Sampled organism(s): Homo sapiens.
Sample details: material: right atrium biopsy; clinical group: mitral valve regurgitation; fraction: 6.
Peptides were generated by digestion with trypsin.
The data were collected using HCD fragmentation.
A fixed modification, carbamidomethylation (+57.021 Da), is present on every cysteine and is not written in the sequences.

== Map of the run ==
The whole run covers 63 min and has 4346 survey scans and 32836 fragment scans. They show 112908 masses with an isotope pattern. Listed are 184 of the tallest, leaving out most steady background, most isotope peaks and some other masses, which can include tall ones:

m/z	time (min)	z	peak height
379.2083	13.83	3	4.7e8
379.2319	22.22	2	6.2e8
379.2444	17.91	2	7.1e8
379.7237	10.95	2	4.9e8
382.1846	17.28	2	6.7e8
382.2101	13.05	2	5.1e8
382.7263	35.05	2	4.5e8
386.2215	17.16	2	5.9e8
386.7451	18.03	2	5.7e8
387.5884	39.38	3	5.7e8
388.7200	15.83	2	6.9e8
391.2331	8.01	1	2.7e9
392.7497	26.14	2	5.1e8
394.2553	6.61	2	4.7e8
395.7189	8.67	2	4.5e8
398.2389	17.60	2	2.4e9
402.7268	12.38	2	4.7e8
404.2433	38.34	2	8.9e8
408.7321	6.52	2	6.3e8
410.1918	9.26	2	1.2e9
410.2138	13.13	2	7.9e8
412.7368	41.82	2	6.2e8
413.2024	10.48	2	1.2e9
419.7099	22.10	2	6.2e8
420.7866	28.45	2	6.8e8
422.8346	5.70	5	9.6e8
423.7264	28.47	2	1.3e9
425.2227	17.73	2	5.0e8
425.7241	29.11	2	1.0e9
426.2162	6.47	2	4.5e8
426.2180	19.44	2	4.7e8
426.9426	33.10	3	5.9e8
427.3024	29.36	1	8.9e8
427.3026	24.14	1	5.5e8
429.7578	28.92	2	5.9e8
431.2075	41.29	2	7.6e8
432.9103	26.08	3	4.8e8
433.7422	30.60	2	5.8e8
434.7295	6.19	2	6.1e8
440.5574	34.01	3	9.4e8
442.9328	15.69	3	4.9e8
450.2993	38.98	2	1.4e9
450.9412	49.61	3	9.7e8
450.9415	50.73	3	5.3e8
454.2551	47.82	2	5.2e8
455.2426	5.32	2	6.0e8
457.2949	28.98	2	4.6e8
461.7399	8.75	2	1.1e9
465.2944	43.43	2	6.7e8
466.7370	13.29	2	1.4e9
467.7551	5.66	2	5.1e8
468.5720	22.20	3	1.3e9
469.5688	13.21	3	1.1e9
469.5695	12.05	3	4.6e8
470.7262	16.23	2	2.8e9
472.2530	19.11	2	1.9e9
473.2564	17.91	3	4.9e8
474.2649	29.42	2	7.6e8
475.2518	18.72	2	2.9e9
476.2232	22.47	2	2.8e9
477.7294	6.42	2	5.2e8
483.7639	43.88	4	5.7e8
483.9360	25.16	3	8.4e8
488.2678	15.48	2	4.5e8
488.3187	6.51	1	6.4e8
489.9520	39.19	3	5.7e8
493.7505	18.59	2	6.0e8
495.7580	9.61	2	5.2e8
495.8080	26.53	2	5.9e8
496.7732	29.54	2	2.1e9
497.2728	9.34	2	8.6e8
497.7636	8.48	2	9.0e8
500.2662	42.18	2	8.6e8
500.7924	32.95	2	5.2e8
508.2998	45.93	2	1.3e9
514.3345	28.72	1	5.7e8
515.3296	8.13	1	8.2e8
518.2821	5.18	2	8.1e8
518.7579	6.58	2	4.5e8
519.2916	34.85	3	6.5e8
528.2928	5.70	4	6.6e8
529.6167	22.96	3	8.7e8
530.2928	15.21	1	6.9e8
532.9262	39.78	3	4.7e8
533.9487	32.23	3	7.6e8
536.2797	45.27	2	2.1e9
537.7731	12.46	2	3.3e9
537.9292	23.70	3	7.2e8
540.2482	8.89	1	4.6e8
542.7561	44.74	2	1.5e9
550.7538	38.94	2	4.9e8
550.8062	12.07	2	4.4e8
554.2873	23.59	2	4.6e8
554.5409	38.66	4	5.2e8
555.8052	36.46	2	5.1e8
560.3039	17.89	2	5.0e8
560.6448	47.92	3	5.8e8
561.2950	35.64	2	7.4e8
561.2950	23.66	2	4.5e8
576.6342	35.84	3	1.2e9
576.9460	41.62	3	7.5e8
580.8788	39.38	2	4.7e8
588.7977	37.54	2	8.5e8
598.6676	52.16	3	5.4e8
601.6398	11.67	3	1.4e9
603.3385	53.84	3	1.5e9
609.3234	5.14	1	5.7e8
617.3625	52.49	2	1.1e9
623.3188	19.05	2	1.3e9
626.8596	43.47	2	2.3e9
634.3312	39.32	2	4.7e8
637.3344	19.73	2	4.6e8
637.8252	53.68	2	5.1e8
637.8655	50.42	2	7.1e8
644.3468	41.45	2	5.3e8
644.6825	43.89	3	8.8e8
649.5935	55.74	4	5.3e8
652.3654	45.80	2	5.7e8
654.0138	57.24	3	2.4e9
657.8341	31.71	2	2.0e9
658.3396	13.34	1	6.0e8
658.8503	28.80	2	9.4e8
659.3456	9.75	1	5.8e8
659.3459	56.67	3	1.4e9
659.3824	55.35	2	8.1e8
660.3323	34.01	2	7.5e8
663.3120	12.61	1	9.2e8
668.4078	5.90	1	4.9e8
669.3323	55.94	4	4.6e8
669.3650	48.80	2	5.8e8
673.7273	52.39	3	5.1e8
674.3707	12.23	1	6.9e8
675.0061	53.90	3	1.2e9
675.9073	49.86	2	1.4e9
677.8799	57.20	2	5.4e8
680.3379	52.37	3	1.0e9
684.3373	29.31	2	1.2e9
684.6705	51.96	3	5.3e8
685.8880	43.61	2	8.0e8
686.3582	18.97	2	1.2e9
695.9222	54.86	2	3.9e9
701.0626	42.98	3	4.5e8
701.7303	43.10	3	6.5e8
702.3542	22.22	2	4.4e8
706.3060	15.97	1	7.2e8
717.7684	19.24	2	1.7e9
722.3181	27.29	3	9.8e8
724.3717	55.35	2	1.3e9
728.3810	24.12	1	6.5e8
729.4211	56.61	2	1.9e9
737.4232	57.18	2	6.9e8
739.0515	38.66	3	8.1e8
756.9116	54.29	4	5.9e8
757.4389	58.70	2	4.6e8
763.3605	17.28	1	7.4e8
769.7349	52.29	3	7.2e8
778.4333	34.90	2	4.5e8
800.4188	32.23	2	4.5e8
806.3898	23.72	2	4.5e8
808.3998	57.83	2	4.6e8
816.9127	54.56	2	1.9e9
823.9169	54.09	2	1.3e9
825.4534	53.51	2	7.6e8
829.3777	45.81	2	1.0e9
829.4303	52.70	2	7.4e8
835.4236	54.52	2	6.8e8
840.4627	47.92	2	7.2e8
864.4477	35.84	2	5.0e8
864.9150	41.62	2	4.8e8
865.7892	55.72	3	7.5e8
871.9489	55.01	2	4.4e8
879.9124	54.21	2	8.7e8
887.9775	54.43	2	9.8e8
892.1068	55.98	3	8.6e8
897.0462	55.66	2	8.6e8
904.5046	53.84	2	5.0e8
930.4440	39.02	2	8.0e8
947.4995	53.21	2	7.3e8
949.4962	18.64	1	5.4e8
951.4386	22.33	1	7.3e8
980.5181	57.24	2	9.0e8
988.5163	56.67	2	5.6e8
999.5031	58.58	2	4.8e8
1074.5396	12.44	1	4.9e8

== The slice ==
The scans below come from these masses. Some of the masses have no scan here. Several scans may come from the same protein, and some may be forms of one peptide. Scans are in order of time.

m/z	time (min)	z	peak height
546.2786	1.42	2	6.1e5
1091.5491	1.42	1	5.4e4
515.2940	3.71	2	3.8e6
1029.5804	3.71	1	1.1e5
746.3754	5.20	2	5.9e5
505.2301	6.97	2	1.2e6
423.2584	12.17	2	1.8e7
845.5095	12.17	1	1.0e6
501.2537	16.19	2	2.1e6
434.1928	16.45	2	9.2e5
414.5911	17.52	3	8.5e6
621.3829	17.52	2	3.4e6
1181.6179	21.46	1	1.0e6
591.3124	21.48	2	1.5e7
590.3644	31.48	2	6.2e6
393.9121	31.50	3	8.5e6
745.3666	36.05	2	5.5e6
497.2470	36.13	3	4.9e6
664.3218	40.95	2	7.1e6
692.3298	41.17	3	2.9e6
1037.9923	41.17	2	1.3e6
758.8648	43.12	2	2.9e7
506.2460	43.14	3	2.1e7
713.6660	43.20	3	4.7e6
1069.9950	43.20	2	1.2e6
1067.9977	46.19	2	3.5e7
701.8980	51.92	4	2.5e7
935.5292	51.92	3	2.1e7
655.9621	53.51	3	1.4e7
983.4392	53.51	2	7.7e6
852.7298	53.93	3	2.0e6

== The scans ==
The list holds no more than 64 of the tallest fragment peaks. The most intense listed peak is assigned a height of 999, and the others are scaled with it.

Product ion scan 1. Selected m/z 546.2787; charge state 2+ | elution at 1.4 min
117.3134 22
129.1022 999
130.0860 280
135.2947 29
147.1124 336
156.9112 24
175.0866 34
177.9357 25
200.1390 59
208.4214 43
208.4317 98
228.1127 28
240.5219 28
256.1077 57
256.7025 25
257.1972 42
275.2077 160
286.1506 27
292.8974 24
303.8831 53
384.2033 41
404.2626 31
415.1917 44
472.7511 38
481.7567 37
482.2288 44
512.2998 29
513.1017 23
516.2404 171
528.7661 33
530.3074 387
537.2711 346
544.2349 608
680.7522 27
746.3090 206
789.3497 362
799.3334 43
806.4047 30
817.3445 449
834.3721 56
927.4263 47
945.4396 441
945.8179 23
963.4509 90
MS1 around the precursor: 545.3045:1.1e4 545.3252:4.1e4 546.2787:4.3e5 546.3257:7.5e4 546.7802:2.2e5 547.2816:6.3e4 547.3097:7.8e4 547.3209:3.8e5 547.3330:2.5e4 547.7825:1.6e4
Possible identities: {"EREEW[+15.9949]AKK": "90%"}
Fragment annotation: 129.10 [y1-H2O]; 544.23 [b4]; 817.34 [b6]; 945.44 [b7]; 530.31 [y4-H2O]; 789.35 [a6]; 537.27 [precursor-H2O(2+)]; 147.11 [y1]; 130.09 [y1-NH3]; 746.31 [b5]; 516.24 [a4]; 275.21 [y2]; 200.14 [internal AK]; 927.43 [b7-H2O]; 415.19 [b3]; 799.33 [b6-H2O]; 257.20 [y2-H2O]; 472.75 [y7-H2O(2+)]; 481.76 [y7(2+)]; 806.40 [y6]; 286.15 [b2]

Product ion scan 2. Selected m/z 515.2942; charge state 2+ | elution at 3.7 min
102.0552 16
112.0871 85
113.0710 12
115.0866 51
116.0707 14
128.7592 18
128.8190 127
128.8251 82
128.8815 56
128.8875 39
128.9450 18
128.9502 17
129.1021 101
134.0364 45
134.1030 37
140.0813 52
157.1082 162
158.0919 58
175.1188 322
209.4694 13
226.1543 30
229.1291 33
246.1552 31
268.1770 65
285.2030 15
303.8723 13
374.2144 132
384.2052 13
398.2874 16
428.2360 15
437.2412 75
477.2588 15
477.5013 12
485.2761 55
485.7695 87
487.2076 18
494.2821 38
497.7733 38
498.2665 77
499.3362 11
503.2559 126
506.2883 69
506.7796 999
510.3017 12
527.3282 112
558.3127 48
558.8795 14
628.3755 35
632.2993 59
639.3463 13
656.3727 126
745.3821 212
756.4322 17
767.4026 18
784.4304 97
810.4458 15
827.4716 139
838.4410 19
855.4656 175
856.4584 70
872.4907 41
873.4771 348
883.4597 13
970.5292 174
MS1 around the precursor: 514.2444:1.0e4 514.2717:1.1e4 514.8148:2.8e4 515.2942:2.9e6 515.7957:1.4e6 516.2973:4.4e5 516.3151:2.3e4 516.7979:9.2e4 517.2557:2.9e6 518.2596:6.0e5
Possible identities: {"RKLEEQAR": "99%"}
Fragment annotation: 506.78 [precursor-NH3(2+)]; 873.48 [y7]; 175.12 [y1]; 745.38 [y6]; 855.47 [b7]; 157.11 [y1-H2O]; 827.47 [a7]; 374.21 [y3]; 656.37 [b5]; 503.26 [y4]; 527.33 [b4]; 784.43 [b6]; 112.09 [imm. R-NH3]; 437.24 [y7(2+)]; 856.46 [y7-NH3]; 506.29 [precursor-H2O(2+)]; 268.18 [b2-NH3]; 632.30 [y5]; 158.09 [y1-NH3]; 628.38 [a5]; 229.13 [y2-NH3]; 246.16 [y2]; 838.44 [b7-NH3]; 767.40 [b6-NH3]; 756.43 [a6]; 398.29 [b3]; 102.06 [imm. E]; 428.24 [b7(2+)]; 285.20 [b2]; 384.21 [b6-NH3(2+)]; 639.35 [b5-NH3]; 510.30 [b4-NH3]; 499.34 [a4]

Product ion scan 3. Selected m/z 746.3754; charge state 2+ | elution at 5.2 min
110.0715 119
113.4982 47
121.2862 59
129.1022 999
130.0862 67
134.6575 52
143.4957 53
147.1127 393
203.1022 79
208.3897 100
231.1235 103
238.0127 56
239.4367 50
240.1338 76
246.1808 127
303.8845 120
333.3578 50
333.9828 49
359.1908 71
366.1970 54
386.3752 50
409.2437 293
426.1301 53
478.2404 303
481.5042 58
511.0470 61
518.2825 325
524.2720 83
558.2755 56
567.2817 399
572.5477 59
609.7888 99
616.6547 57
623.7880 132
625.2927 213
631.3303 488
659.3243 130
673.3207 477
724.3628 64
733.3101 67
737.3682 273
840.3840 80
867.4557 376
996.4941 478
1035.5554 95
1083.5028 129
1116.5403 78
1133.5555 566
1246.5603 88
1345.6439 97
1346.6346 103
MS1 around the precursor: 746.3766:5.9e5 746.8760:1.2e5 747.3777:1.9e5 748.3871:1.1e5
Possible identities: {"TEKHESQKDYVK": "99%"}
Fragment annotation: 129.10 [y1-H2O]; 1133.56 [y9]; 631.33 [y10(2+)]; 996.49 [y8]; 673.32 [b11(2+)]; 567.28 [y9(2+)]; 147.11 [y1]; 867.46 [y7]; 478.24 [b4-H2O]; 409.24 [y3]; 737.37 [precursor-H2O(2+)]; 625.29 [b5]; 623.79 [b10(2+)]; 1083.50 [b9]; 246.18 [y2]; 110.07 [imm. H]; 1345.64 [b11]; 1246.56 [b10]; 524.27 [y4]; 840.38 [b7]; 203.10 [a2]; 359.19 [b3]; 130.09 [y1-NH3]; 558.28 [y9-H2O(2+)]

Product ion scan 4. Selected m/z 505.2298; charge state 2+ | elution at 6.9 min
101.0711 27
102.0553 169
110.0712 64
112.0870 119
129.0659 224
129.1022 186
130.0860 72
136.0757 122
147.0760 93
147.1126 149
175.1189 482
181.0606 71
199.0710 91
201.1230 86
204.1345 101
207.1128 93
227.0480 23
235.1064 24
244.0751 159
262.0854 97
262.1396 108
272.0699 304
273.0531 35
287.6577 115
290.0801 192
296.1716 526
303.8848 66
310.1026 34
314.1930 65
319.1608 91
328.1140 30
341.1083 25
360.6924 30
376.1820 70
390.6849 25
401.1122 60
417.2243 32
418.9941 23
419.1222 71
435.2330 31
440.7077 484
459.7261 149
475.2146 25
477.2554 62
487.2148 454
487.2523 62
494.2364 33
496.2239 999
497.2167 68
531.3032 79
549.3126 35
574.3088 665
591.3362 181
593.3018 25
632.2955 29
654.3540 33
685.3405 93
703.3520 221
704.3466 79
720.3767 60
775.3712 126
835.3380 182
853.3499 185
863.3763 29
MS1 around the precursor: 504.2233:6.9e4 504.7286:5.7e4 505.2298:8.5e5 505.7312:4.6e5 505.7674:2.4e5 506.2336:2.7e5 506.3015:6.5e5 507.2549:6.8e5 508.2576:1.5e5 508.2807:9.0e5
Possible identities: {"ECEPYRR": "80%"}
Fragment annotation: 496.22 [precursor-H2O(2+)]; 574.31 [y4-NH3]; 296.17 [y4(2+)]; 440.71 [y6(2+)]; 175.12 [y1]; 272.07 [b2-H2O]; 703.35 [y5-NH3]; 290.08 [b2]; 835.34 [b6]; 591.34 [y4]; 102.06 [a1]; 136.08 [imm. Y]; 112.09 [imm. R-NH3]; 287.66 [y4-NH3(2+)]; 262.09 [a2]; 419.12 [b3]; 314.19 [y2-NH3]; 477.26 [y3-NH3]; 720.38 [y5]; 401.11 [b3-H2O]; 417.22 [internal PYR]; 360.69 [y5(2+)]; 863.38 [y6-NH3]
Probable second peptide in the scan: VEQHVVDGK (2+), giving 147.11 [y1]; 204.13 [y2]; 319.16 [y3]; 494.24 [b4]; 593.30 [b5]; 654.35 [y6]

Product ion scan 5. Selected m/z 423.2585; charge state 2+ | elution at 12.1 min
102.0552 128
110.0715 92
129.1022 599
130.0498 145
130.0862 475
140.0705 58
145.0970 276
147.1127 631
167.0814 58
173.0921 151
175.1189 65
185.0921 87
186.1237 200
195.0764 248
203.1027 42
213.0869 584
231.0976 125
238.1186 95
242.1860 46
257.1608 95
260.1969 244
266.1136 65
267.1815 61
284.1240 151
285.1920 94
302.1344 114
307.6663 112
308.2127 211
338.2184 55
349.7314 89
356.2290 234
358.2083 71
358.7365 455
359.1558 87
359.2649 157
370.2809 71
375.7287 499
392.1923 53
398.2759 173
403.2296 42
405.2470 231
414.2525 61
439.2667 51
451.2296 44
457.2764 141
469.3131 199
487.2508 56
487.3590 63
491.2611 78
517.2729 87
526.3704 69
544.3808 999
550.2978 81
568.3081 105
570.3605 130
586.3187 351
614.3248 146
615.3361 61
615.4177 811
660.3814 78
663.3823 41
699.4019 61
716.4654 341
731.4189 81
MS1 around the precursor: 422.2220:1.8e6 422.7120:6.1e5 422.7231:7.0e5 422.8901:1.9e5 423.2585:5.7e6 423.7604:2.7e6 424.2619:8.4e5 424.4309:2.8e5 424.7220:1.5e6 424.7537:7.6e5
Possible identities: {"[+42.0106]-STAGKVIK": "99%"}
Fragment annotation: 544.38 [y5]; 615.42 [y6]; 147.11 [y1]; 129.10 [y1-H2O]; 213.09 [b2-H2O]; 130.09 [y1-NH3]; 358.74 [y7(2+)]; 586.32 [b6]; 716.47 [y7]; 145.10 [internal TA-CO]; 260.20 [y2]; 356.23 [internal AGKV]; 308.21 [y6(2+)]; 186.12 [internal GK]; 398.28 [internal GKVI]; 359.26 [y3]; 173.09 [internal TA]; 284.12 [b3-H2O]; 130.05 [b1]; 102.06 [a1]; 231.10 [b2]; 302.13 [b3]; 568.31 [b6-H2O]; 257.16 [internal AGK]; 285.19 [internal GKV]; 349.73 [y7-H2O(2+)]; 359.16 [b4]; 358.21 [internal TAGK]; 487.36 [y4]; 414.25 [precursor-H2O(2+)]; 699.40 [b7]; 487.25 [b5]; 242.19 [y2-H2O]; 203.10 [a2]

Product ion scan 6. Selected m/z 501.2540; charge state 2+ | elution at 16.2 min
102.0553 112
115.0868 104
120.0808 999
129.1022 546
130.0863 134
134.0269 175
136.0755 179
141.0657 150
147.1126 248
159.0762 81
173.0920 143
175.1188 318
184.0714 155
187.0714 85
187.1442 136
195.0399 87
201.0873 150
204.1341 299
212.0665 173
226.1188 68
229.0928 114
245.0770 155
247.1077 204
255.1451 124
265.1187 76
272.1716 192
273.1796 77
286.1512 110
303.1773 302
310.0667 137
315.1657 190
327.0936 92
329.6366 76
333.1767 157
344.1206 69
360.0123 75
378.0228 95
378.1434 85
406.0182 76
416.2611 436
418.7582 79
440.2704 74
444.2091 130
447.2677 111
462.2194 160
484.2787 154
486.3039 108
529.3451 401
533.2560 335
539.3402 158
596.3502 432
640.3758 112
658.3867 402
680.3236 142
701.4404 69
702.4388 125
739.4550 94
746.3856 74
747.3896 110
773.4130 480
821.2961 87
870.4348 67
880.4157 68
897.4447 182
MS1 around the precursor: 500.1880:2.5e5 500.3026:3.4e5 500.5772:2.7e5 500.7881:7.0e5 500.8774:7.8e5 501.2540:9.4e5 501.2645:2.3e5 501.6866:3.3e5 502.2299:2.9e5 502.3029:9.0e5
Possible identities: {"NNDELIQR": "99%"}
Fragment annotation: 773.41 [y6]; 416.26 [y3]; 658.39 [y5]; 529.35 [y4]; 175.12 [y1]; 303.18 [y2]; 212.07 [b2-NH3]; 484.28 [internal ELIQ]; 229.09 [b2]; 102.06 [imm. E]; 640.38 [y5-H2O]; 286.15 [y2-NH3]; 327.09 [b3-NH3]; 344.12 [b3]; 870.43 [y7-NH3]

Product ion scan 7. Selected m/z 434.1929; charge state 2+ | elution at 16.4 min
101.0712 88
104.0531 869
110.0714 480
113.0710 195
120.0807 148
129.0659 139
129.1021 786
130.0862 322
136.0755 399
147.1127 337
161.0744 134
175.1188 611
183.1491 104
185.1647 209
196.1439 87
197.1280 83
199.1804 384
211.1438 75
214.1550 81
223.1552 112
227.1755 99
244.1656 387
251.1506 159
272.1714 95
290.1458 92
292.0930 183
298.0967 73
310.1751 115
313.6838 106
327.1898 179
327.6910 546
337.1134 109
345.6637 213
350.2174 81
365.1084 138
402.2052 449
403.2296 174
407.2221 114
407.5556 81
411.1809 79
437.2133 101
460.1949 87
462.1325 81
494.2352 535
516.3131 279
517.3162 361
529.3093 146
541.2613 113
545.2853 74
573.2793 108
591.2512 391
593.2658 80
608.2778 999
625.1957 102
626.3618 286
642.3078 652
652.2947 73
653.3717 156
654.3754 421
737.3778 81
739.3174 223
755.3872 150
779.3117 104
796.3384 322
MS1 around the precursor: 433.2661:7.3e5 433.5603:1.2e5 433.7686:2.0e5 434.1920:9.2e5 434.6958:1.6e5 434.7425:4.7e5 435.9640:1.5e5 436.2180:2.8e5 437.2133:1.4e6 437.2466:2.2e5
Possible identities: {"AGMNGFDR": "99%"}
Fragment annotation: 608.28 [y5]; 104.05 [imm. M]; 175.12 [y1]; 494.24 [y4]; 591.25 [y5-NH3]; 796.34 [y7]; 739.32 [y6]; 120.08 [imm. F]; 129.07 [b2]; 779.31 [y7-NH3]; 437.21 [y3]; 290.15 [y2]; 101.07 [a2]
Probable second peptide in the scan: VIHLVER (2+), giving 350.22 [b3]; 403.23 [y3]; 516.31 [y4]; 653.37 [y5]

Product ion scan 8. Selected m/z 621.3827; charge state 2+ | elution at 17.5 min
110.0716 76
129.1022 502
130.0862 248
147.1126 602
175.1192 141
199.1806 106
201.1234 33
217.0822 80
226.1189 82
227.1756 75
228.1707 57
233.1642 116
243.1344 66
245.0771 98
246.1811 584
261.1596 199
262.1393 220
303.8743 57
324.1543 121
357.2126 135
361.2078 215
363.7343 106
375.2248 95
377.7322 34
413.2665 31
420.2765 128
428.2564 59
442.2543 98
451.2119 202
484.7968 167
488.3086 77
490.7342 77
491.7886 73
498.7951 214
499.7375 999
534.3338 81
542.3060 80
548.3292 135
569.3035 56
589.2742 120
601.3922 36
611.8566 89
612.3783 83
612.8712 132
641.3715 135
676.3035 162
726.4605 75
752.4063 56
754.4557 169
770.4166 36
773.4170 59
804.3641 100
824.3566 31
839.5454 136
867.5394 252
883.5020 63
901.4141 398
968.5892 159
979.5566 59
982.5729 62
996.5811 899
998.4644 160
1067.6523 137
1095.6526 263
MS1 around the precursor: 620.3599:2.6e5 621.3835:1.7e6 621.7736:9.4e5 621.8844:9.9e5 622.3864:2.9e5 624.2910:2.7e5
Possible identities: {"RAGKEVLLEVK": "99%"}
Fragment annotation: 996.58 [b9]; 147.11 [y1]; 246.18 [y2]; 129.10 [y1-H2O]; 1095.65 [b10]; 867.54 [b8]; 130.09 [y1-NH3]; 498.80 [b9(2+)]; 754.46 [b7]; 968.59 [a9]; 1067.65 [y10-H2O]; 839.55 [a8]; 641.37 [b6]; 357.21 [y3-H2O]; 548.33 [b10(2+)]; 612.87 [precursor-NH3(2+)]; 199.18 [internal LL-CO]; 375.22 [y3]; 612.38 [precursor-H2O(2+)]; 542.31 [b5]; 488.31 [y4]; 227.18 [internal LL]; 726.46 [a7]; 243.13 [internal LE]; 979.56 [b9-NH3]; 228.17 [y2-H2O]; 601.39 [y5]; 377.73 [b7(2+)]; 413.27 [b4]

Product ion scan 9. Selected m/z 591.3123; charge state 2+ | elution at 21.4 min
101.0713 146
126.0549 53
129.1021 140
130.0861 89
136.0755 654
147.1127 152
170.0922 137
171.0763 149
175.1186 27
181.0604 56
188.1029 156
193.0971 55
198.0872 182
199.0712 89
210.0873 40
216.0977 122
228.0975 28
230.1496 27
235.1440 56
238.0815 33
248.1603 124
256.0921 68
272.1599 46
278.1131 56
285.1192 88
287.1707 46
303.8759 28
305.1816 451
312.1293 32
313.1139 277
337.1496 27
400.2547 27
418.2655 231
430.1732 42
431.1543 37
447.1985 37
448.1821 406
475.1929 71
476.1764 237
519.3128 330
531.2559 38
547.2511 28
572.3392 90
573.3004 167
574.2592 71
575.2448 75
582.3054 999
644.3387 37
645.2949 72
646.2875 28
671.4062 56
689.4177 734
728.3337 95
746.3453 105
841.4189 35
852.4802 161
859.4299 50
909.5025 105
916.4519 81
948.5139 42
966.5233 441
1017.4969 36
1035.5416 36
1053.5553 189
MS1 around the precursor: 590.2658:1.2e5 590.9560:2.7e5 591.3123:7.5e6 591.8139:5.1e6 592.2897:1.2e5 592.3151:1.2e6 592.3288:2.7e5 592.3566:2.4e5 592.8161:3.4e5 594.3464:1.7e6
Possible identities: {"QSGGYVATIGTK": "99%"}
Fragment annotation: 582.31 [precursor-H2O(2+)]; 689.42 [y7]; 136.08 [imm. Y]; 305.18 [y3]; 966.52 [y10]; 519.31 [y5]; 313.11 [b4-NH3]; 476.18 [b5-NH3]; 418.27 [y4]; 1053.56 [y11]; 198.09 [b2-H2O]; 852.48 [y8]; 188.10 [a2]; 147.11 [y1]; 101.07 [a1]; 129.10 [y1-H2O]; 248.16 [y2]; 216.10 [b2]; 746.35 [b8-H2O]; 909.50 [y9]; 572.34 [y6-H2O]; 130.09 [y1-NH3]; 199.07 [b2-NH3]; 916.45 [b10-H2O]; 575.24 [b6-NH3]; 645.29 [b7-H2O]; 475.19 [b5-H2O]; 574.26 [b6-H2O]; 256.09 [b3-NH3]; 278.11 [internal GGY]; 671.41 [y7-H2O]; 859.43 [b9-H2O]; 287.17 [y3-H2O]; 272.16 [internal VAT]; 948.51 [y10-H2O]; 1035.54 [y11-H2O]; 1017.50 [b11-H2O]; 312.13 [b4-H2O]; 646.29 [b7-NH3]; 230.15 [y2-H2O]; 400.25 [y4-H2O]

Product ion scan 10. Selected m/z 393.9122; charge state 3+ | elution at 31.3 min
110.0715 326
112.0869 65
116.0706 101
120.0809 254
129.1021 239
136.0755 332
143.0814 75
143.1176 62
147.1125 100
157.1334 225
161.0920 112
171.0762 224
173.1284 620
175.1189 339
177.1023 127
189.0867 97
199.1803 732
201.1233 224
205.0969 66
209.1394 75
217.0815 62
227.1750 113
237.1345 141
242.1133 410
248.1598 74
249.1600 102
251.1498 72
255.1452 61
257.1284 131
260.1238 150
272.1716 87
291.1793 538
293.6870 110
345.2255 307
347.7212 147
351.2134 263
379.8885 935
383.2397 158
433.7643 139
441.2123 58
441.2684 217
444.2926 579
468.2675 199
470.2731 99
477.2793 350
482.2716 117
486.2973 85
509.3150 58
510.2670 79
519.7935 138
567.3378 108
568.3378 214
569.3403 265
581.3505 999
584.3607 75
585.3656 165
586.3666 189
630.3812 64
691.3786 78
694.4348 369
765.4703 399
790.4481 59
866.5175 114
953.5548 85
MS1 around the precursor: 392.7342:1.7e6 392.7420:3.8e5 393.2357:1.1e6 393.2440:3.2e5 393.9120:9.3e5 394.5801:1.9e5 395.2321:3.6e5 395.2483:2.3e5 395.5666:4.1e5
Possible identities: {"LLSTALHVAVR": "99%"}
Fragment annotation: 581.35 [y5]; 199.18 [a2]; 173.13 [internal LS-CO]; 444.29 [y4]; 291.18 [y5(2+)]; 242.11 [internal STA-H2O]; 765.47 [y7]; 694.43 [y6]; 477.28 [y9(2+)]; 175.12 [y1]; 110.07 [imm. H]; 345.23 [y3]; 201.12 [internal LS]; 171.08 [internal ST-H2O]; 383.24 [y7(2+)]; 260.12 [internal STA]; 347.72 [y6(2+)]; 237.13 [internal HV]; 433.76 [y8(2+)]; 866.52 [y8]; 227.18 [b2]; 161.09 [internal ST-CO]; 189.09 [internal ST]; 953.55 [y9]; 209.14 [internal HV-CO]; 251.15 [internal LH]; 112.09 [imm. R-NH3]

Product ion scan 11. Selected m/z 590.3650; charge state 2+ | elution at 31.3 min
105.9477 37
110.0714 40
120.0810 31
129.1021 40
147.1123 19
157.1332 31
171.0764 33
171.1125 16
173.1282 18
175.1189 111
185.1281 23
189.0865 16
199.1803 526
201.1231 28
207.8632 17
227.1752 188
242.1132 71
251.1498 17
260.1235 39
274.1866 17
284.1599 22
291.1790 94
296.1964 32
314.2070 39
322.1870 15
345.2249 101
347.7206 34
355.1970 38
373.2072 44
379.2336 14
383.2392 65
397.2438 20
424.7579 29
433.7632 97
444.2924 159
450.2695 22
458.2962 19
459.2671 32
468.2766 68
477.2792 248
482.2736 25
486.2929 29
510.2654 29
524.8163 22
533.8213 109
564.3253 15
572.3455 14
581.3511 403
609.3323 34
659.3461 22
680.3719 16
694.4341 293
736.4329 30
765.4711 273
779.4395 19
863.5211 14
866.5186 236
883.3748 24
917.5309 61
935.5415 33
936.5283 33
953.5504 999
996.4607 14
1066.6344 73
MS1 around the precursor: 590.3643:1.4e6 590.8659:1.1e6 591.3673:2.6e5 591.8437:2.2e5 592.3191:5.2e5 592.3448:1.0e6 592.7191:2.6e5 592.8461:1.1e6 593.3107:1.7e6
The same neutral mass as scan 10, at another charge and at about the same time. The peaks in common include that scan's y6, y6(2+), y7, y7(2+), y8, y8(2+), y9 and y9(2+).
Possible identities: {"LLSTALHVAVR": "99%"}
Fragment annotation: 953.55 [y9]; 199.18 [a2]; 581.35 [y5]; 694.43 [y6]; 765.47 [y7]; 477.28 [y9(2+)]; 866.52 [y8]; 227.18 [b2]; 444.29 [y4]; 175.12 [y1]; 533.82 [y10(2+)]; 345.22 [y3]; 433.76 [y8(2+)]; 291.18 [y5(2+)]; 1066.63 [y10]; 242.11 [internal STA-H2O]; 468.28 [b5-H2O]; 383.24 [y7(2+)]; 373.21 [internal LSTA]; 110.07 [imm. H]; 260.12 [internal STA]; 314.21 [b3]; 347.72 [y6(2+)]; 171.08 [internal ST-H2O]; 935.54 [y9-H2O]; 936.53 [y9-NH3]; 296.20 [b3-H2O]; 157.13 [internal AL-CO]; 736.43 [b7]; 424.76 [y8-H2O(2+)]; 486.29 [b5]; 201.12 [internal LS]; 185.13 [internal AL]; 524.82 [y10-H2O(2+)]; 397.24 [b4-H2O]; 458.30 [a5]; 173.13 [internal LS-CO]; 251.15 [internal LH]; 274.19 [y2]; 189.09 [internal ST]; 171.11 [internal VA]; 564.33 [y5-NH3]; 322.19 [internal ALH]

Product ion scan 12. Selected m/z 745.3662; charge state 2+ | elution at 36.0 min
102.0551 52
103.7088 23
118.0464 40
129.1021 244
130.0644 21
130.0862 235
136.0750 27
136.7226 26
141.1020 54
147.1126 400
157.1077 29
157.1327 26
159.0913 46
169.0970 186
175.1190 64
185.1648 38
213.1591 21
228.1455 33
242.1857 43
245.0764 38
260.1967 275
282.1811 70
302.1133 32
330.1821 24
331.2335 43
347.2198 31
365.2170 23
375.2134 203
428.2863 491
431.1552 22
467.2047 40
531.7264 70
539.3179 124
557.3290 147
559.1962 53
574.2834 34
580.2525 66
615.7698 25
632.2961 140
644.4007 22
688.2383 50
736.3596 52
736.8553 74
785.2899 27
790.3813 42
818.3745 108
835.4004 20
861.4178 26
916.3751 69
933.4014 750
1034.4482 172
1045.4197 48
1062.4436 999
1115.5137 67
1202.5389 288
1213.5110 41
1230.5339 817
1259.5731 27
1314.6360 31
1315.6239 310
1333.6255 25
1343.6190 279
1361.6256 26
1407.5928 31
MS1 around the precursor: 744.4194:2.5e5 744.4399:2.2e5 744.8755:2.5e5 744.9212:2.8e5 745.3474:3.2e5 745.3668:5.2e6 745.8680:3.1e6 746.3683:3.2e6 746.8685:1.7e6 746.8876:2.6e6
Possible identities: {"RAFPCWDEPAIK": "99%"}
Fragment annotation: 1062.44 [b8]; 1230.53 [b10]; 933.40 [b7]; 428.29 [y4]; 147.11 [y1]; 1315.62 [y11-H2O]; 1202.54 [a10]; 1343.62 [b11]; 260.20 [y2]; 129.10 [y1-H2O]; 130.09 [y1-NH3]; 375.21 [b3]; 169.10 [internal PA]; 1034.45 [a8]; 557.33 [y5]; 632.30 [b5]; 539.32 [y5-H2O]; 818.37 [b6]; 736.86 [precursor-NH3(2+)]; 282.18 [internal PAI]; 531.73 [b8(2+)]; 916.38 [b7-NH3]; 1115.51 [y9]; 580.25 [b9(2+)]; 141.10 [internal PA-CO]; 559.20 [internal PCWD]; 102.06 [imm. E]; 736.36 [precursor-H2O(2+)]; 688.24 [internal PCWDE]; 1045.42 [b8-NH3]; 159.09 [imm. W]; 242.19 [y2-H2O]; 331.23 [y3]; 790.38 [a6]; 1213.51 [b10-NH3]; 467.20 [b7(2+)]; 245.08 [internal DE]; 228.15 [b2]; 302.11 [internal WD]; 347.22 [a3]; 785.29 [internal PCWDEP]; 615.77 [b10(2+)]; 1333.63 [y11]; 431.16 [internal WDE]

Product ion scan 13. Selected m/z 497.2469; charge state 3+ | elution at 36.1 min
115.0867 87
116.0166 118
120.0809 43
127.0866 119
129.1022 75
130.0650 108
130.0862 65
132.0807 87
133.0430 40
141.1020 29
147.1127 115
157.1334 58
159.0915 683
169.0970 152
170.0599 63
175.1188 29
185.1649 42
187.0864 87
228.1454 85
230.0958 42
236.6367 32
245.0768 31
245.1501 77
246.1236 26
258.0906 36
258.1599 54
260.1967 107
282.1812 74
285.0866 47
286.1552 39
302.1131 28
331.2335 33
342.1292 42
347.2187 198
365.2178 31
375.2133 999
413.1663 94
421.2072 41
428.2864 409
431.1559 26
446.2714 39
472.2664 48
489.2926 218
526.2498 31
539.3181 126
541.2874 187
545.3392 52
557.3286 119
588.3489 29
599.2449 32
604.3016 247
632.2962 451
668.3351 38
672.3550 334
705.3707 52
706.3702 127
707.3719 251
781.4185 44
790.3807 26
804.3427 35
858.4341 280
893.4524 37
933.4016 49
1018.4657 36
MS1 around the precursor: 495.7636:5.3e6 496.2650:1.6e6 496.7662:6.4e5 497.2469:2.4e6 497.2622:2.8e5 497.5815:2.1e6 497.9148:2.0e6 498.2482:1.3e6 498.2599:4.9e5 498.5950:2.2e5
The same neutral mass as scan 12, at another charge and at about the same time. The peaks in common include scan 12's b3, b5, b7, y1, y2, y3, y4 and y5.
Possible identities: {"RAFPCWDEPAIK": "99%"}
Fragment annotation: 375.21 [b3]; 159.09 [imm. W]; 632.30 [b5]; 428.29 [y4]; 672.36 [y6]; 858.43 [y7]; 604.30 [a5]; 347.22 [a3]; 169.10 [internal PA]; 539.32 [y5-H2O]; 557.33 [y5]; 147.11 [y1]; 260.20 [y2]; 413.17 [internal DEPA]; 228.15 [b2]; 129.10 [y1-H2O]; 282.18 [internal PAI]; 130.09 [y1-NH3]; 933.40 [b7]; 472.27 [b4]; 120.08 [imm. F]; 230.10 [internal PC-CO]; 342.13 [internal DEP]; 421.21 [y7-NH3(2+)]; 133.04 [imm. C(cam)]; 258.09 [internal PC]; 1018.47 [y8]; 331.23 [y3]; 236.64 [b4(2+)]; 245.08 [internal DE]; 141.10 [internal PA-CO]; 302.11 [internal WD]; 431.16 [internal WDE]

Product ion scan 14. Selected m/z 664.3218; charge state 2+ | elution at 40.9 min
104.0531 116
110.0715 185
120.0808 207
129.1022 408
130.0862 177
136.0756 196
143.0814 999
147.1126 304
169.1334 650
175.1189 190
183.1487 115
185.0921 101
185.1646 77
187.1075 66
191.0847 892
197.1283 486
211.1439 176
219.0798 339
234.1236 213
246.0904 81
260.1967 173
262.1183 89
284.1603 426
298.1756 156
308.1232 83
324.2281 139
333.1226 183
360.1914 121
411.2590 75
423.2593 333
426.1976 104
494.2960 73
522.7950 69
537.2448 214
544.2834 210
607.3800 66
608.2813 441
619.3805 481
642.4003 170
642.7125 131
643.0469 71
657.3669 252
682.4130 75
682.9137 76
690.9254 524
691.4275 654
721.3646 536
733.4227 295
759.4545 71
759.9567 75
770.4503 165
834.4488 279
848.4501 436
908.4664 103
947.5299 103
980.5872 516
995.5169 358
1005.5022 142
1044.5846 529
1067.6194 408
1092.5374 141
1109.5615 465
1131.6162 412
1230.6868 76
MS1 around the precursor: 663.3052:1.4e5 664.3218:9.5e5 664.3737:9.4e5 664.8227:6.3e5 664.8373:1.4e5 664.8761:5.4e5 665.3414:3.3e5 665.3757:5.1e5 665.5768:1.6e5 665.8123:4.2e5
Possible identities: {"SMNFDNPVYLK": "99%"}
Fragment annotation: 191.08 [a2]; 619.38 [y5]; 1109.56 [y9]; 848.45 [y7]; 129.10 [y1-H2O]; 995.52 [y8]; 219.08 [b2]; 423.26 [y3]; 147.11 [y1]; 733.42 [y6]; 120.08 [imm. F]; 136.08 [imm. Y]; 333.12 [b3]; 130.09 [y1-NH3]; 260.20 [y2]; 1092.54 [y9-NH3]; 360.19 [internal PVY]; 104.05 [imm. M]; 426.20 [internal DNPV]

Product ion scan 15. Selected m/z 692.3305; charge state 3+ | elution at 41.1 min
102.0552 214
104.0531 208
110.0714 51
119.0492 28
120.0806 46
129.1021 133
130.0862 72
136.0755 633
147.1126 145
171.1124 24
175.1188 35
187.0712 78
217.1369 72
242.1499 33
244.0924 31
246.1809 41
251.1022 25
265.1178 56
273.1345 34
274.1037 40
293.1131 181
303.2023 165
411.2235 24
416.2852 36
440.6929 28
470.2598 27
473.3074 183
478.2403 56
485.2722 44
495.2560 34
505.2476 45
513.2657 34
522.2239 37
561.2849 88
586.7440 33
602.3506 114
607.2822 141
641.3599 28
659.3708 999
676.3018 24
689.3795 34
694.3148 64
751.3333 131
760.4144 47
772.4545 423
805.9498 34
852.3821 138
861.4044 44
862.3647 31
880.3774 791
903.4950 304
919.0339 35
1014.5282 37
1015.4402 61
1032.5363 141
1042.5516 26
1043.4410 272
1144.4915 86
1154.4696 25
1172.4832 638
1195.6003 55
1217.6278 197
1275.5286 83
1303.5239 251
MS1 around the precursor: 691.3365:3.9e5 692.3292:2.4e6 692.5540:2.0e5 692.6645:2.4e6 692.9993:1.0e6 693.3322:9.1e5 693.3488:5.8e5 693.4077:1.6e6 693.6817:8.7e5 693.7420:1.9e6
Possible identities: {"RTGYESGEYEMLGEGLGVK": "99%"}
Fragment annotation: 659.37 [y7]; 880.38 [b8]; 1172.48 [b10]; 136.08 [imm. Y]; 772.45 [y8]; 903.50 [y9]; 1043.44 [b9]; 1303.52 [b11]; 102.06 [imm. E]; 104.05 [imm. M]; 473.31 [y5]; 293.11 [internal YE]; 303.20 [y3]; 147.11 [y1]; 607.28 [b5]; 1032.54 [y10]; 852.38 [a8]; 129.10 [y1-H2O]; 751.33 [b7]; 602.35 [y6]; 1144.49 [a10]; 1275.53 [a11]; 187.07 [internal GE]; 130.09 [y1-NH3]; 694.31 [b6]; 1015.44 [a9]; 265.12 [internal YE-CO]; 478.24 [b4]; 1195.60 [y11]; 246.18 [y2]; 274.10 [internal ESG]; 1014.53 [y10-H2O]; 522.22 [b9(2+)]; 416.29 [y4]; 586.74 [b10(2+)]; 244.09 [internal GEG]; 862.36 [b8-H2O]; 440.69 [b8(2+)]; 641.36 [y7-H2O]; 1154.47 [b10-H2O]; 676.30 [b6-H2O]; 171.11 [internal LG]

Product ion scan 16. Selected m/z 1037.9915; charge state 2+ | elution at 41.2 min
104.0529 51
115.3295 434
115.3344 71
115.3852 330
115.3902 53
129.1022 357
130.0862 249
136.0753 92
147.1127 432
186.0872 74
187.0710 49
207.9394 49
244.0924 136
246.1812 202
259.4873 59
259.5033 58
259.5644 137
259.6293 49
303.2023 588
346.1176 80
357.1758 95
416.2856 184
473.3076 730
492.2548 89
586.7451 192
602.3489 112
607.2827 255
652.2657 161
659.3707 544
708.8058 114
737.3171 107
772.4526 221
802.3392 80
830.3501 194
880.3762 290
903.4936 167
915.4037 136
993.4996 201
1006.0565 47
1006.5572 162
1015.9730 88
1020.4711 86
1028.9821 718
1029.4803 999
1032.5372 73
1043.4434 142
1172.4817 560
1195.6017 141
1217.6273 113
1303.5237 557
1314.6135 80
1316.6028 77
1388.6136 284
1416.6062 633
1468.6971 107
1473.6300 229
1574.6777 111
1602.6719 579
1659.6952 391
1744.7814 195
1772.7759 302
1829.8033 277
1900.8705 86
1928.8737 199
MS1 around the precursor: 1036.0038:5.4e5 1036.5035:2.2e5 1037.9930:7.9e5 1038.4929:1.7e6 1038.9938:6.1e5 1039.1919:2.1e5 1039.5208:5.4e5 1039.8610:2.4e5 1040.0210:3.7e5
Same neutral mass as scan 15, in a different charge state and at about the same time. Shared peaks include that scan's y4, y5, y6, y7, y8, y9, y10 and y11.
Possible identities: {"RTGYESGEYEMLGEGLGVK": "99%"}
Fragment annotation: 1029.48 [precursor-NH3(2+)]; 473.31 [y5]; 1028.98 [precursor-H2O(2+)]; 1416.61 [b12]; 303.20 [y3]; 1602.67 [b14]; 1172.48 [b10]; 1303.52 [b11]; 659.37 [y7]; 147.11 [y1]; 1659.70 [b15]; 129.10 [y1-H2O]; 1772.78 [b16]; 880.38 [b8]; 1388.61 [a12]; 1829.80 [b17]; 607.28 [b5]; 130.09 [y1-NH3]; 1473.63 [b13]; 772.45 [y8]; 246.18 [y2]; 1928.87 [b18]; 1744.78 [a16]; 830.35 [b15(2+)]; 586.75 [b10(2+)]; 416.29 [y4]; 903.49 [y9]; 652.27 [b11(2+)]; 1043.44 [b9]; 1195.60 [y11]; 244.09 [internal GEG]; 915.40 [b17(2+)]; 708.81 [b12(2+)]; 602.35 [y6]; 1574.68 [a14]; 1468.70 [y14]; 737.32 [b13(2+)]; 357.18 [internal LGEG]; 136.08 [imm. Y]; 1900.87 [y18-H2O]; 1032.54 [y10]; 104.05 [imm. M]; 187.07 [internal GE]

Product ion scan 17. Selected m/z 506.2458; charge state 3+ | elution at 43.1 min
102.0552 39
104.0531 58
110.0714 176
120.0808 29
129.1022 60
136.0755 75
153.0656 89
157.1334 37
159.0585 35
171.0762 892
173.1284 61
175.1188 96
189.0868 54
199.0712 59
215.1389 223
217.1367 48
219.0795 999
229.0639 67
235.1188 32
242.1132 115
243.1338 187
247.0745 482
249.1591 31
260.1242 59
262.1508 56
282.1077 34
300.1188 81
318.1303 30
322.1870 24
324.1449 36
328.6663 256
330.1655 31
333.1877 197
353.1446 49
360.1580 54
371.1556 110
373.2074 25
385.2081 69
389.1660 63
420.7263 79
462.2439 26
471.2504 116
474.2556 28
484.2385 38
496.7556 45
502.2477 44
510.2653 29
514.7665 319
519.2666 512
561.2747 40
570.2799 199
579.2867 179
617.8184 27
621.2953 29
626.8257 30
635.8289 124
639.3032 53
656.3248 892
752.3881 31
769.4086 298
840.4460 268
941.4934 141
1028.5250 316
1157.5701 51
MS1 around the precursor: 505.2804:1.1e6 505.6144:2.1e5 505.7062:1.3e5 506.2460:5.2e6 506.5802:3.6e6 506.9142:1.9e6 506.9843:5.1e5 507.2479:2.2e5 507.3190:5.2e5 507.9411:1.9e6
Possible identities: {"DMLESTAIHWASR": "99%"}
Fragment annotation: 219.08 [a2]; 656.32 [y5]; 171.08 [internal ST-H2O]; 519.27 [y4]; 247.07 [b2]; 514.77 [y9(2+)]; 1028.53 [y9]; 769.41 [y6]; 840.45 [y7]; 328.67 [y5(2+)]; 215.14 [internal LE-CO]; 570.28 [y10-H2O(2+)]; 333.19 [y3]; 243.13 [internal LE]; 579.29 [y10(2+)]; 110.07 [imm. H]; 941.49 [y8]; 635.83 [y11(2+)]; 471.25 [y8(2+)]; 242.11 [internal STA-H2O]; 175.12 [y1]; 300.12 [internal EST-H2O]; 420.73 [y7(2+)]; 385.21 [y6(2+)]; 229.06 [b2-H2O]; 389.17 [internal ESTA]; 260.12 [internal STA]; 104.05 [imm. M]; 262.15 [y2]; 360.16 [b3]; 189.09 [internal ST]; 639.30 [y5-NH3]; 1157.57 [y10]; 102.06 [imm. E]; 324.14 [internal HW]; 752.39 [y6-NH3]; 330.17 [internal LES]; 318.13 [internal EST]; 626.83 [y11-H2O(2+)]; 462.24 [y8-H2O(2+)]; 373.21 [internal STAI]; 322.19 [internal AIH]

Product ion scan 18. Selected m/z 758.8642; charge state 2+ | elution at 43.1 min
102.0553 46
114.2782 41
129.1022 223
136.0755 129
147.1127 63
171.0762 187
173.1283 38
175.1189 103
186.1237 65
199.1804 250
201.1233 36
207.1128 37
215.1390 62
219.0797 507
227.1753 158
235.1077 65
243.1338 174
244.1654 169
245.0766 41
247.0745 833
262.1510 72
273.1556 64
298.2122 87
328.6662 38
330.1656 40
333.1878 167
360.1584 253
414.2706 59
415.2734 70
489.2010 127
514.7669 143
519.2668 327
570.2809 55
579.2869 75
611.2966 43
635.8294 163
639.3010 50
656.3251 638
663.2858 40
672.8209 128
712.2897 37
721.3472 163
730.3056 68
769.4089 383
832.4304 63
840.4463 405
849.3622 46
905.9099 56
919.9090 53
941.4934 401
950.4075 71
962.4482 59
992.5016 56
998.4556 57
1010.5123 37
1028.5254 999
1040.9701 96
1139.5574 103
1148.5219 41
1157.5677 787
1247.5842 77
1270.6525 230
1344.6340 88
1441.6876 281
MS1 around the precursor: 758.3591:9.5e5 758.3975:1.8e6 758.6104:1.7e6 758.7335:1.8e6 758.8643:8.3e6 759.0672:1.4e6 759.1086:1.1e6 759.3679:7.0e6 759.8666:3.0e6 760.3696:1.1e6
Same neutral mass as scan 17, in a different charge state and at about the same time. Shared peaks include that scan's y6, y7, y8, y9, y9(2+), y10, y10(2+) and y11(2+).
Possible identities: {"DMLESTAIHWASR": "99%"}
Fragment annotation: 1028.53 [y9]; 247.07 [b2]; 1157.57 [y10]; 656.33 [y5]; 219.08 [a2]; 840.45 [y7]; 941.49 [y8]; 769.41 [y6]; 519.27 [y4]; 360.16 [b3]; 1270.65 [y11]; 243.13 [internal LE]; 333.19 [y3]; 635.83 [y11(2+)]; 514.77 [y9(2+)]; 489.20 [b4]; 1139.56 [y10-H2O]; 175.12 [y1]; 579.29 [y10(2+)]; 262.15 [y2]; 730.31 [b7-H2O]; 215.14 [internal LE-CO]; 998.46 [b9]; 570.28 [y10-H2O(2+)]; 639.30 [y5-NH3]; 102.06 [imm. E]; 330.17 [internal LES]; 1010.51 [y9-H2O]
Probable second peptide in the scan: IIAYVSGKPPPTVTWNMNER (3+), giving 227.18 [b2]; 298.21 [b3]; 663.29 [y5]; 849.36 [y6]; 950.41 [y7]; 1247.58 [y10]; 1344.63 [y11]; 1441.69 [y12]

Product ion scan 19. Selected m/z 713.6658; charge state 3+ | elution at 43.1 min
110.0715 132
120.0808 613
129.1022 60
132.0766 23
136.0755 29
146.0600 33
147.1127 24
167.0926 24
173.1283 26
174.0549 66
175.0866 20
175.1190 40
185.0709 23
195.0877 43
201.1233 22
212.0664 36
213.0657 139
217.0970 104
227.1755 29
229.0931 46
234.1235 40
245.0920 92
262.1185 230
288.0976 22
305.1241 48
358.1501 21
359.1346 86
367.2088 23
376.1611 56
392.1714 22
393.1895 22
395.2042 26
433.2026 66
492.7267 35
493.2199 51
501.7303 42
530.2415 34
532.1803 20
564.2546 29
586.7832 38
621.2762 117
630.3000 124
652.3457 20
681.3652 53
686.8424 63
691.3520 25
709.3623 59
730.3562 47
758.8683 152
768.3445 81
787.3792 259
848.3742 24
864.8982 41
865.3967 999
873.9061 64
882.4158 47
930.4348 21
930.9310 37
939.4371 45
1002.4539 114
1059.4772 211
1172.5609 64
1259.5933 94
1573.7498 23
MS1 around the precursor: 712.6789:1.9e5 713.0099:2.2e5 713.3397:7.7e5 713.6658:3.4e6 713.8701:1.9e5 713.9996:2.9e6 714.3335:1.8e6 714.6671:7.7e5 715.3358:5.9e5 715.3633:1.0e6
Possible identities: {"FNNW[+3.9949]GGSLSLGHPFGATGCR": "90%"}
Fragment annotation: 865.40 [y8]; 120.08 [imm. F]; 787.38 [y16(2+)]; 262.12 [b2]; 1059.48 [y10]; 758.87 [y15(2+)]; 110.07 [imm. H]; 630.30 [y12(2+)]; 621.28 [y6]; 1002.45 [y9]; 1259.59 [y12]; 245.09 [b2-NH3]; 359.13 [b3-NH3]; 768.34 [y7]; 433.20 [y8(2+)]; 1172.56 [y11]; 873.91 [y17-NH3(2+)]; 686.84 [y13(2+)]; 376.16 [b3]; 493.22 [y4]; 305.12 [internal NW[+3.9949]]; 882.42 [y17(2+)]; 730.36 [y14(2+)]; 229.09 [internal NN]; 939.44 [y18(2+)]; 195.09 [internal GH]; 501.73 [y9(2+)]; 234.12 [a2]; 175.12 [y1]; 586.78 [y11(2+)]; 930.93 [y18-NH3(2+)]; 492.73 [y9-H2O(2+)]; 530.24 [y10(2+)]; 564.25 [y5]; 395.20 [internal SLGH]; 173.13 [internal SL-CO]; 848.37 [y8-NH3]; 167.09 [internal GH-CO]; 1573.75 [y16]; 392.17 [y3]; 201.12 [internal SL]; 358.15 [b3-H2O]; 930.43 [y18-H2O(2+)]

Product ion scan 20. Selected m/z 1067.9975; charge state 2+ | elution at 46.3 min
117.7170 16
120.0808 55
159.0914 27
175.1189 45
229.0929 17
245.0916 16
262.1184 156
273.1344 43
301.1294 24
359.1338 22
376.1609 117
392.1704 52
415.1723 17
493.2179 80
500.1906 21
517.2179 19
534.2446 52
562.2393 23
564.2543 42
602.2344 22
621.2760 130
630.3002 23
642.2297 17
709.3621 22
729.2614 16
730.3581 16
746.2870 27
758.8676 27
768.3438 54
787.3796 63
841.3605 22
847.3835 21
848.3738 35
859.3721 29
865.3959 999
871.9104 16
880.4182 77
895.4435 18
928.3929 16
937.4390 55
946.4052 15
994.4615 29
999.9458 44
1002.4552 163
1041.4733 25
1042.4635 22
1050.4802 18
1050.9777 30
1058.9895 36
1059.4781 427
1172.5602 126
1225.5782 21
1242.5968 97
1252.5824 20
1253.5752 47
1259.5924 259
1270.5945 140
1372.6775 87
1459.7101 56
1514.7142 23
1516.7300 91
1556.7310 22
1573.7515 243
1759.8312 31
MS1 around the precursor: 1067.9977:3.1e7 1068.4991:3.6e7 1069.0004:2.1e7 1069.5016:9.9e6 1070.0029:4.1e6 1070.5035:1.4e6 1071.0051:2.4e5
Relative to scan 19, this peptide measures about 4.00 Da lighter. Recurring here: that scan's y10, y11, y12, y12(2+), y14(2+), y15(2+), y16 and y16(2+). Shifted by that mass, divided by the ion's charge: that scan's y17(2+) to 880.42, y18(2+) to 937.44.
Possible identities: {"FNNWGGSLSLGHPFGATGCR": "99%"}
Fragment annotation: 865.40 [y8]; 1059.48 [y10]; 1259.59 [y12]; 1573.75 [y16]; 1002.46 [y9]; 262.12 [b2]; 1270.59 [b12]; 621.28 [y6]; 1172.56 [y11]; 376.16 [b3]; 1242.60 [a12]; 1516.73 [y15]; 1372.68 [y13]; 493.22 [y4]; 880.42 [y17(2+)]; 787.38 [y16(2+)]; 1459.71 [y14]; 120.08 [imm. F]; 937.44 [y18(2+)]; 768.34 [y7]; 534.24 [a4]; 392.17 [y3]; 1253.58 [b12-NH3]; 175.12 [y1]; 273.13 [internal NW-CO]; 564.25 [y5]; 1058.99 [precursor-H2O(2+)]; 848.37 [y8-NH3]; 1759.83 [y17]; 859.37 [b8-NH3]; 994.46 [y19(2+)]; 758.87 [y15(2+)]; 159.09 [imm. W]; 746.29 [b7-NH3]; 1041.47 [y10-H2O]; 301.13 [internal NW]; 562.24 [b4]; 1514.71 [b14]; 630.30 [y12(2+)]; 602.23 [b5-NH3]; 1556.73 [y16-NH3]; 359.13 [b3-NH3]; 847.38 [y8-H2O]; 1252.58 [b12-H2O]; 415.17 [internal NNW]; 229.09 [internal NN]; 245.09 [b2-NH3]; 871.91 [y17-NH3(2+)]; 730.36 [y14(2+)]; 946.41 [b9-NH3]

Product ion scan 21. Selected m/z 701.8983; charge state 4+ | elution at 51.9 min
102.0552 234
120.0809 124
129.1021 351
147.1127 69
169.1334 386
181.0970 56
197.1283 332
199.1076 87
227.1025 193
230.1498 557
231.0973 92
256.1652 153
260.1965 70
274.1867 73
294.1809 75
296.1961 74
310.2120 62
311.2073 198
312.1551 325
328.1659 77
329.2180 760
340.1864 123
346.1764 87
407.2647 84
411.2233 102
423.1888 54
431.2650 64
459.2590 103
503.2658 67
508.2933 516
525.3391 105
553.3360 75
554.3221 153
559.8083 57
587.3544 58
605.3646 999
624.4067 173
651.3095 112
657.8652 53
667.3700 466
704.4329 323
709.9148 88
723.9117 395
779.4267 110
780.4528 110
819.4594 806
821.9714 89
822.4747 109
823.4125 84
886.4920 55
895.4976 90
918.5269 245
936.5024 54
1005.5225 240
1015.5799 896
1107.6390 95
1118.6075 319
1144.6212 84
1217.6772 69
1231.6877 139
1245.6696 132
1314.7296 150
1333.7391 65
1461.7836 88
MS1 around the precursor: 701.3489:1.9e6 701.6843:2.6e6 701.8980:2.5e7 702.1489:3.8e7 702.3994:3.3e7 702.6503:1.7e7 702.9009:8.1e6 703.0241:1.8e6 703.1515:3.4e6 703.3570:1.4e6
Possible identities: {"TKVPVVKEPEPEIITEPVDVPTFLK": "99%"}
Fragment annotation: 605.36 [y5]; 1015.58 [y9]; 819.46 [y7]; 329.22 [b3]; 230.15 [b2]; 508.29 [y9(2+)]; 667.37 [b12(2+)]; 723.91 [b13(2+)]; 169.13 [internal VP-CO]; 129.10 [y1-H2O]; 197.13 [internal VP]; 312.16 [internal PVD]; 704.43 [y6]; 918.53 [y8]; 102.06 [imm. E]; 311.21 [b3-H2O]; 227.10 [internal EP]; 624.41 [b6]; 554.32 [b10(2+)]; 1245.67 [y11]; 120.08 [imm. F]; 340.19 [internal PEI]; 780.45 [b14(2+)]; 822.47 [b15-H2O(2+)+i]; 525.34 [b5]; 459.26 [internal PTFL]; 411.22 [internal PVDV]; 1107.64 [b10]; 231.10 [internal TE]; 895.50 [b16(2+)]; 821.97 [b15-H2O(2+)]; 346.18 [internal PTF]; 199.11 [internal PT]; 1144.62 [y10]; 407.26 [y3]; 328.17 [internal PTF-H2O]; 294.18 [y5-H2O(2+)]; 553.34 [internal PVVKE]; 296.20 [internal VPV]; 260.20 [y2]; 147.11 [y1]; 1333.74 [b12]; 587.35 [y5-H2O]; 181.10 [internal PT-H2O]; 886.49 [b16-H2O(2+)]

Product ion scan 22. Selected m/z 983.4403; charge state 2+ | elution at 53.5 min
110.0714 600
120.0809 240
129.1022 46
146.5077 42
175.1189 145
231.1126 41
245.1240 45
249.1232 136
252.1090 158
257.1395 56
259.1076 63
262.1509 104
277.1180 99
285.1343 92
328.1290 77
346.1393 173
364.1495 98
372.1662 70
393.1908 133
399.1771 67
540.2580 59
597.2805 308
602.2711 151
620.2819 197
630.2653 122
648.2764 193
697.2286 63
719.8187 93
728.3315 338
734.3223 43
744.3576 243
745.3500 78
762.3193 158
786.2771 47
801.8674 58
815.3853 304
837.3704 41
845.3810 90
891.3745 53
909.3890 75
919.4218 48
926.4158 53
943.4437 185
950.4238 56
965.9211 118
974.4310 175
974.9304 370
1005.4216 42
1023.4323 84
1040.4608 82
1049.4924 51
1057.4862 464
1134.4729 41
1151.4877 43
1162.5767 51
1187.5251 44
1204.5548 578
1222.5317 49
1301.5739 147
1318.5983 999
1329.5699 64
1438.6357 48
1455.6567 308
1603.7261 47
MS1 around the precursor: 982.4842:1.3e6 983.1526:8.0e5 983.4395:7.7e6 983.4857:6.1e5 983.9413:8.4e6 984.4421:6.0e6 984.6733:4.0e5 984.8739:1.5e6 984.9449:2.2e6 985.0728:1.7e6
Possible identities: {"EFSFHNFNQAFGFMSR": "99%"}
Fragment annotation: 1318.60 [y11]; 110.07 [imm. H]; 1204.55 [y10]; 1057.49 [y9]; 974.93 [precursor-NH3(2+)]; 728.33 [y12(2+)]; 1455.66 [y12]; 597.28 [y5]; 815.39 [y7]; 120.08 [imm. F]; 620.28 [a5]; 648.28 [b5]; 943.44 [y8]; 974.43 [precursor-H2O(2+)]; 346.14 [b3-H2O]; 762.32 [b6]; 252.11 [internal HN]; 1301.57 [y11-NH3]; 175.12 [y1]; 249.12 [a2]; 393.19 [y3]; 630.27 [b5-H2O]; 262.15 [y2]; 277.12 [b2]; 364.15 [b3]; 719.82 [y12-NH3(2+)]; 285.13 [internal FH]; 845.38 [y14(2+)]; 1023.43 [b8]; 1040.46 [y9-NH3]; 909.39 [b7]; 372.17 [internal SFH]; 399.18 [internal FHN]; 259.11 [b2-H2O]; 540.26 [y4]; 801.87 [y13(2+)]; 257.14 [internal FH-CO]; 926.42 [y8-NH3]; 891.37 [b7-H2O]; 1222.53 [b10]; 1438.64 [y12-NH3]; 245.12 [y2-NH3]; 1187.53 [y10-NH3]; 734.32 [a6]; 1151.49 [b9]; 1005.42 [b8-H2O]

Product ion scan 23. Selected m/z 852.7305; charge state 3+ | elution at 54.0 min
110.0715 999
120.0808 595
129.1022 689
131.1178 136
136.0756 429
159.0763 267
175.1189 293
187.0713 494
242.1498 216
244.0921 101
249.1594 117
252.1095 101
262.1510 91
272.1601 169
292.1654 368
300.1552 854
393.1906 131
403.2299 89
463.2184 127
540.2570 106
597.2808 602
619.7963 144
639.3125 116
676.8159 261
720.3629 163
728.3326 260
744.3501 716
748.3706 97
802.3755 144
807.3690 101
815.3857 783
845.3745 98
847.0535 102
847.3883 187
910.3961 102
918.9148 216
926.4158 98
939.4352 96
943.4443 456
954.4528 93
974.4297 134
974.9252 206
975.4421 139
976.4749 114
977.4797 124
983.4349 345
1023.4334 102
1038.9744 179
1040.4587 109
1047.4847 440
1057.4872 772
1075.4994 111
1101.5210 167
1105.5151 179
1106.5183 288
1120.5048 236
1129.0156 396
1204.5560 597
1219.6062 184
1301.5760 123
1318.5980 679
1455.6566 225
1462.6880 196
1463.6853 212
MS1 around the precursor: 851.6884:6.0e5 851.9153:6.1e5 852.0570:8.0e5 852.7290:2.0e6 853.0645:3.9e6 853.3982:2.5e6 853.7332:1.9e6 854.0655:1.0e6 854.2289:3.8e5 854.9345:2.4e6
Against scan 22, this peptide measures about 590.30 Da heavier. Shared peaks include that scan's y7, y8, y9, y10, y11, y12, y12(2+) and y14(2+). Shifted by that mass: that scan's b3 to 954.45 (b8 here).
Possible identities: {"DAIYKEFSFHNFNQAFGFMSR": "99%"}
Fragment annotation: 110.07 [imm. H]; 300.16 [b3]; 815.39 [y7]; 1057.49 [y9]; 744.35 [y6]; 1318.60 [y11]; 597.28 [y5]; 1204.56 [y10]; 120.08 [imm. F]; 187.07 [b2]; 943.44 [y8]; 1047.48 [y17(2+)]; 136.08 [imm. Y]; 1129.02 [y18(2+)]; 292.17 [internal YK]; 983.43 [y16(2+)]; 175.12 [y1]; 159.08 [a2]; 676.82 [b11(2+)]; 728.33 [y12(2+)]; 1120.50 [y18-NH3(2+)]; 1455.66 [y12]; 918.91 [y15(2+)]; 974.93 [y16-NH3(2+)]; 847.39 [precursor-NH3(3+)+i]; 1038.97 [y17-NH3(2+)]; 272.16 [a3]; 1101.52 [b9]; 619.80 [b10(2+)]; 974.43 [y16-H2O(2+)]; 393.19 [y3]; 463.22 [b4]; 1301.58 [y11-NH3]; 1040.46 [y9-NH3]; 540.26 [y4]; 910.40 [y15-NH3(2+)]; 847.05 [precursor-NH3(3+)]; 807.37 [b13(2+)]; 252.11 [internal HN]; 845.37 [y14(2+)]; 926.42 [y8-NH3]; 954.45 [b8]; 262.15 [y2]

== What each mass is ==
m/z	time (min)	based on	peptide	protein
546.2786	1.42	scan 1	EREEW[+15.9949]AKK	UQCRB
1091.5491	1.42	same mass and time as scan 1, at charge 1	EREEW[+15.9949]AKK	UQCRB
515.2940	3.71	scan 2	RKLEEQAR	CTTN
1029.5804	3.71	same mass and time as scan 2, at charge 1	RKLEEQAR	CTTN
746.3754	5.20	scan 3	TEKHESQKDYVK	CTTN
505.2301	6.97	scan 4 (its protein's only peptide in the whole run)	ECEPYRR (uncertain)	TMEM30A, if the peptide is right (rests on one peptide)
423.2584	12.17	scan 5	[+42.0106]-STAGKVIK	ADH1B (or a close relative)
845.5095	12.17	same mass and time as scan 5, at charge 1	[+42.0106]-STAGKVIK	ADH1B (or a close relative)
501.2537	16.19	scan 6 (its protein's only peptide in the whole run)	NNDELIQR	ALPK2 (rests on one peptide)
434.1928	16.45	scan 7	AGMNGFDR	VLDLR
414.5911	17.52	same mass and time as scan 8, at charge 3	RAGKEVLLEVK	SNTB2 (or a close relative)
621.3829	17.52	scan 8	RAGKEVLLEVK	SNTB2 (or a close relative)
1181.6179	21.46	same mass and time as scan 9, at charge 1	QSGGYVATIGTK	RGN
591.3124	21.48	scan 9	QSGGYVATIGTK	RGN
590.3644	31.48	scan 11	LLSTALHVAVR	ANKRD1
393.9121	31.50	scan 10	LLSTALHVAVR	ANKRD1
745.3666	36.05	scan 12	RAFPCWDEPAIK	NPEPPS
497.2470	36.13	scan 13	RAFPCWDEPAIK	NPEPPS
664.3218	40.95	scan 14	SMNFDNPVYLK	VLDLR
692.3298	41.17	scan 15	RTGYESGEYEMLGEGLGVK	DCTN2
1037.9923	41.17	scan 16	RTGYESGEYEMLGEGLGVK	DCTN2
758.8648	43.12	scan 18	DMLESTAIHWASR	ANKRD1
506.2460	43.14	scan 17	DMLESTAIHWASR	ANKRD1
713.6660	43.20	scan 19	FNNW[+3.9949]GGSLSLGHPFGATGCR	HADHB
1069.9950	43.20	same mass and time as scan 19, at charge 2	FNNW[+3.9949]GGSLSLGHPFGATGCR	HADHB
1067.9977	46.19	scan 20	FNNWGGSLSLGHPFGATGCR	HADHB
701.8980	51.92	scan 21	TKVPVVKEPEPEIITEPVDVPTFLK	ANKRD1
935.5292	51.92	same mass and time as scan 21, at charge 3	TKVPVVKEPEPEIITEPVDVPTFLK	ANKRD1
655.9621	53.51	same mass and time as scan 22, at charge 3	EFSFHNFNQAFGFMSR	PCBD2
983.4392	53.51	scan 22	EFSFHNFNQAFGFMSR	PCBD2
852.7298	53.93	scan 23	DAIYKEFSFHNFNQAFGFMSR	PCBD2

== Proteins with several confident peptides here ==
- Scans 2 and 3: 2 peptides of Src substrate cortactin (CTTN, Q14247). These scans cover residues 219-230 and 389-396 of its 550 residues.
- Scans 7 and 14: 2 peptides of Very low-density lipoprotein receptor (VLDLR, P98155). These scans cover residues 584-591 and 829-839 of its 873 residues.
- Scans 10, 11, 17, 18 and 21: 3 peptides of Ankyrin repeat domain-containing protein 1 (ANKRD1, Q15327). These scans cover residues 102-126, 183-195 and 218-228 of its 319 residues.
- Scans 22 and 23: 2 peptides of Pterin-4-alpha-carbinolamine dehydratase 2 (PCBD2, Q9H0N5). These scans cover residues 59-79 of its 130 residues.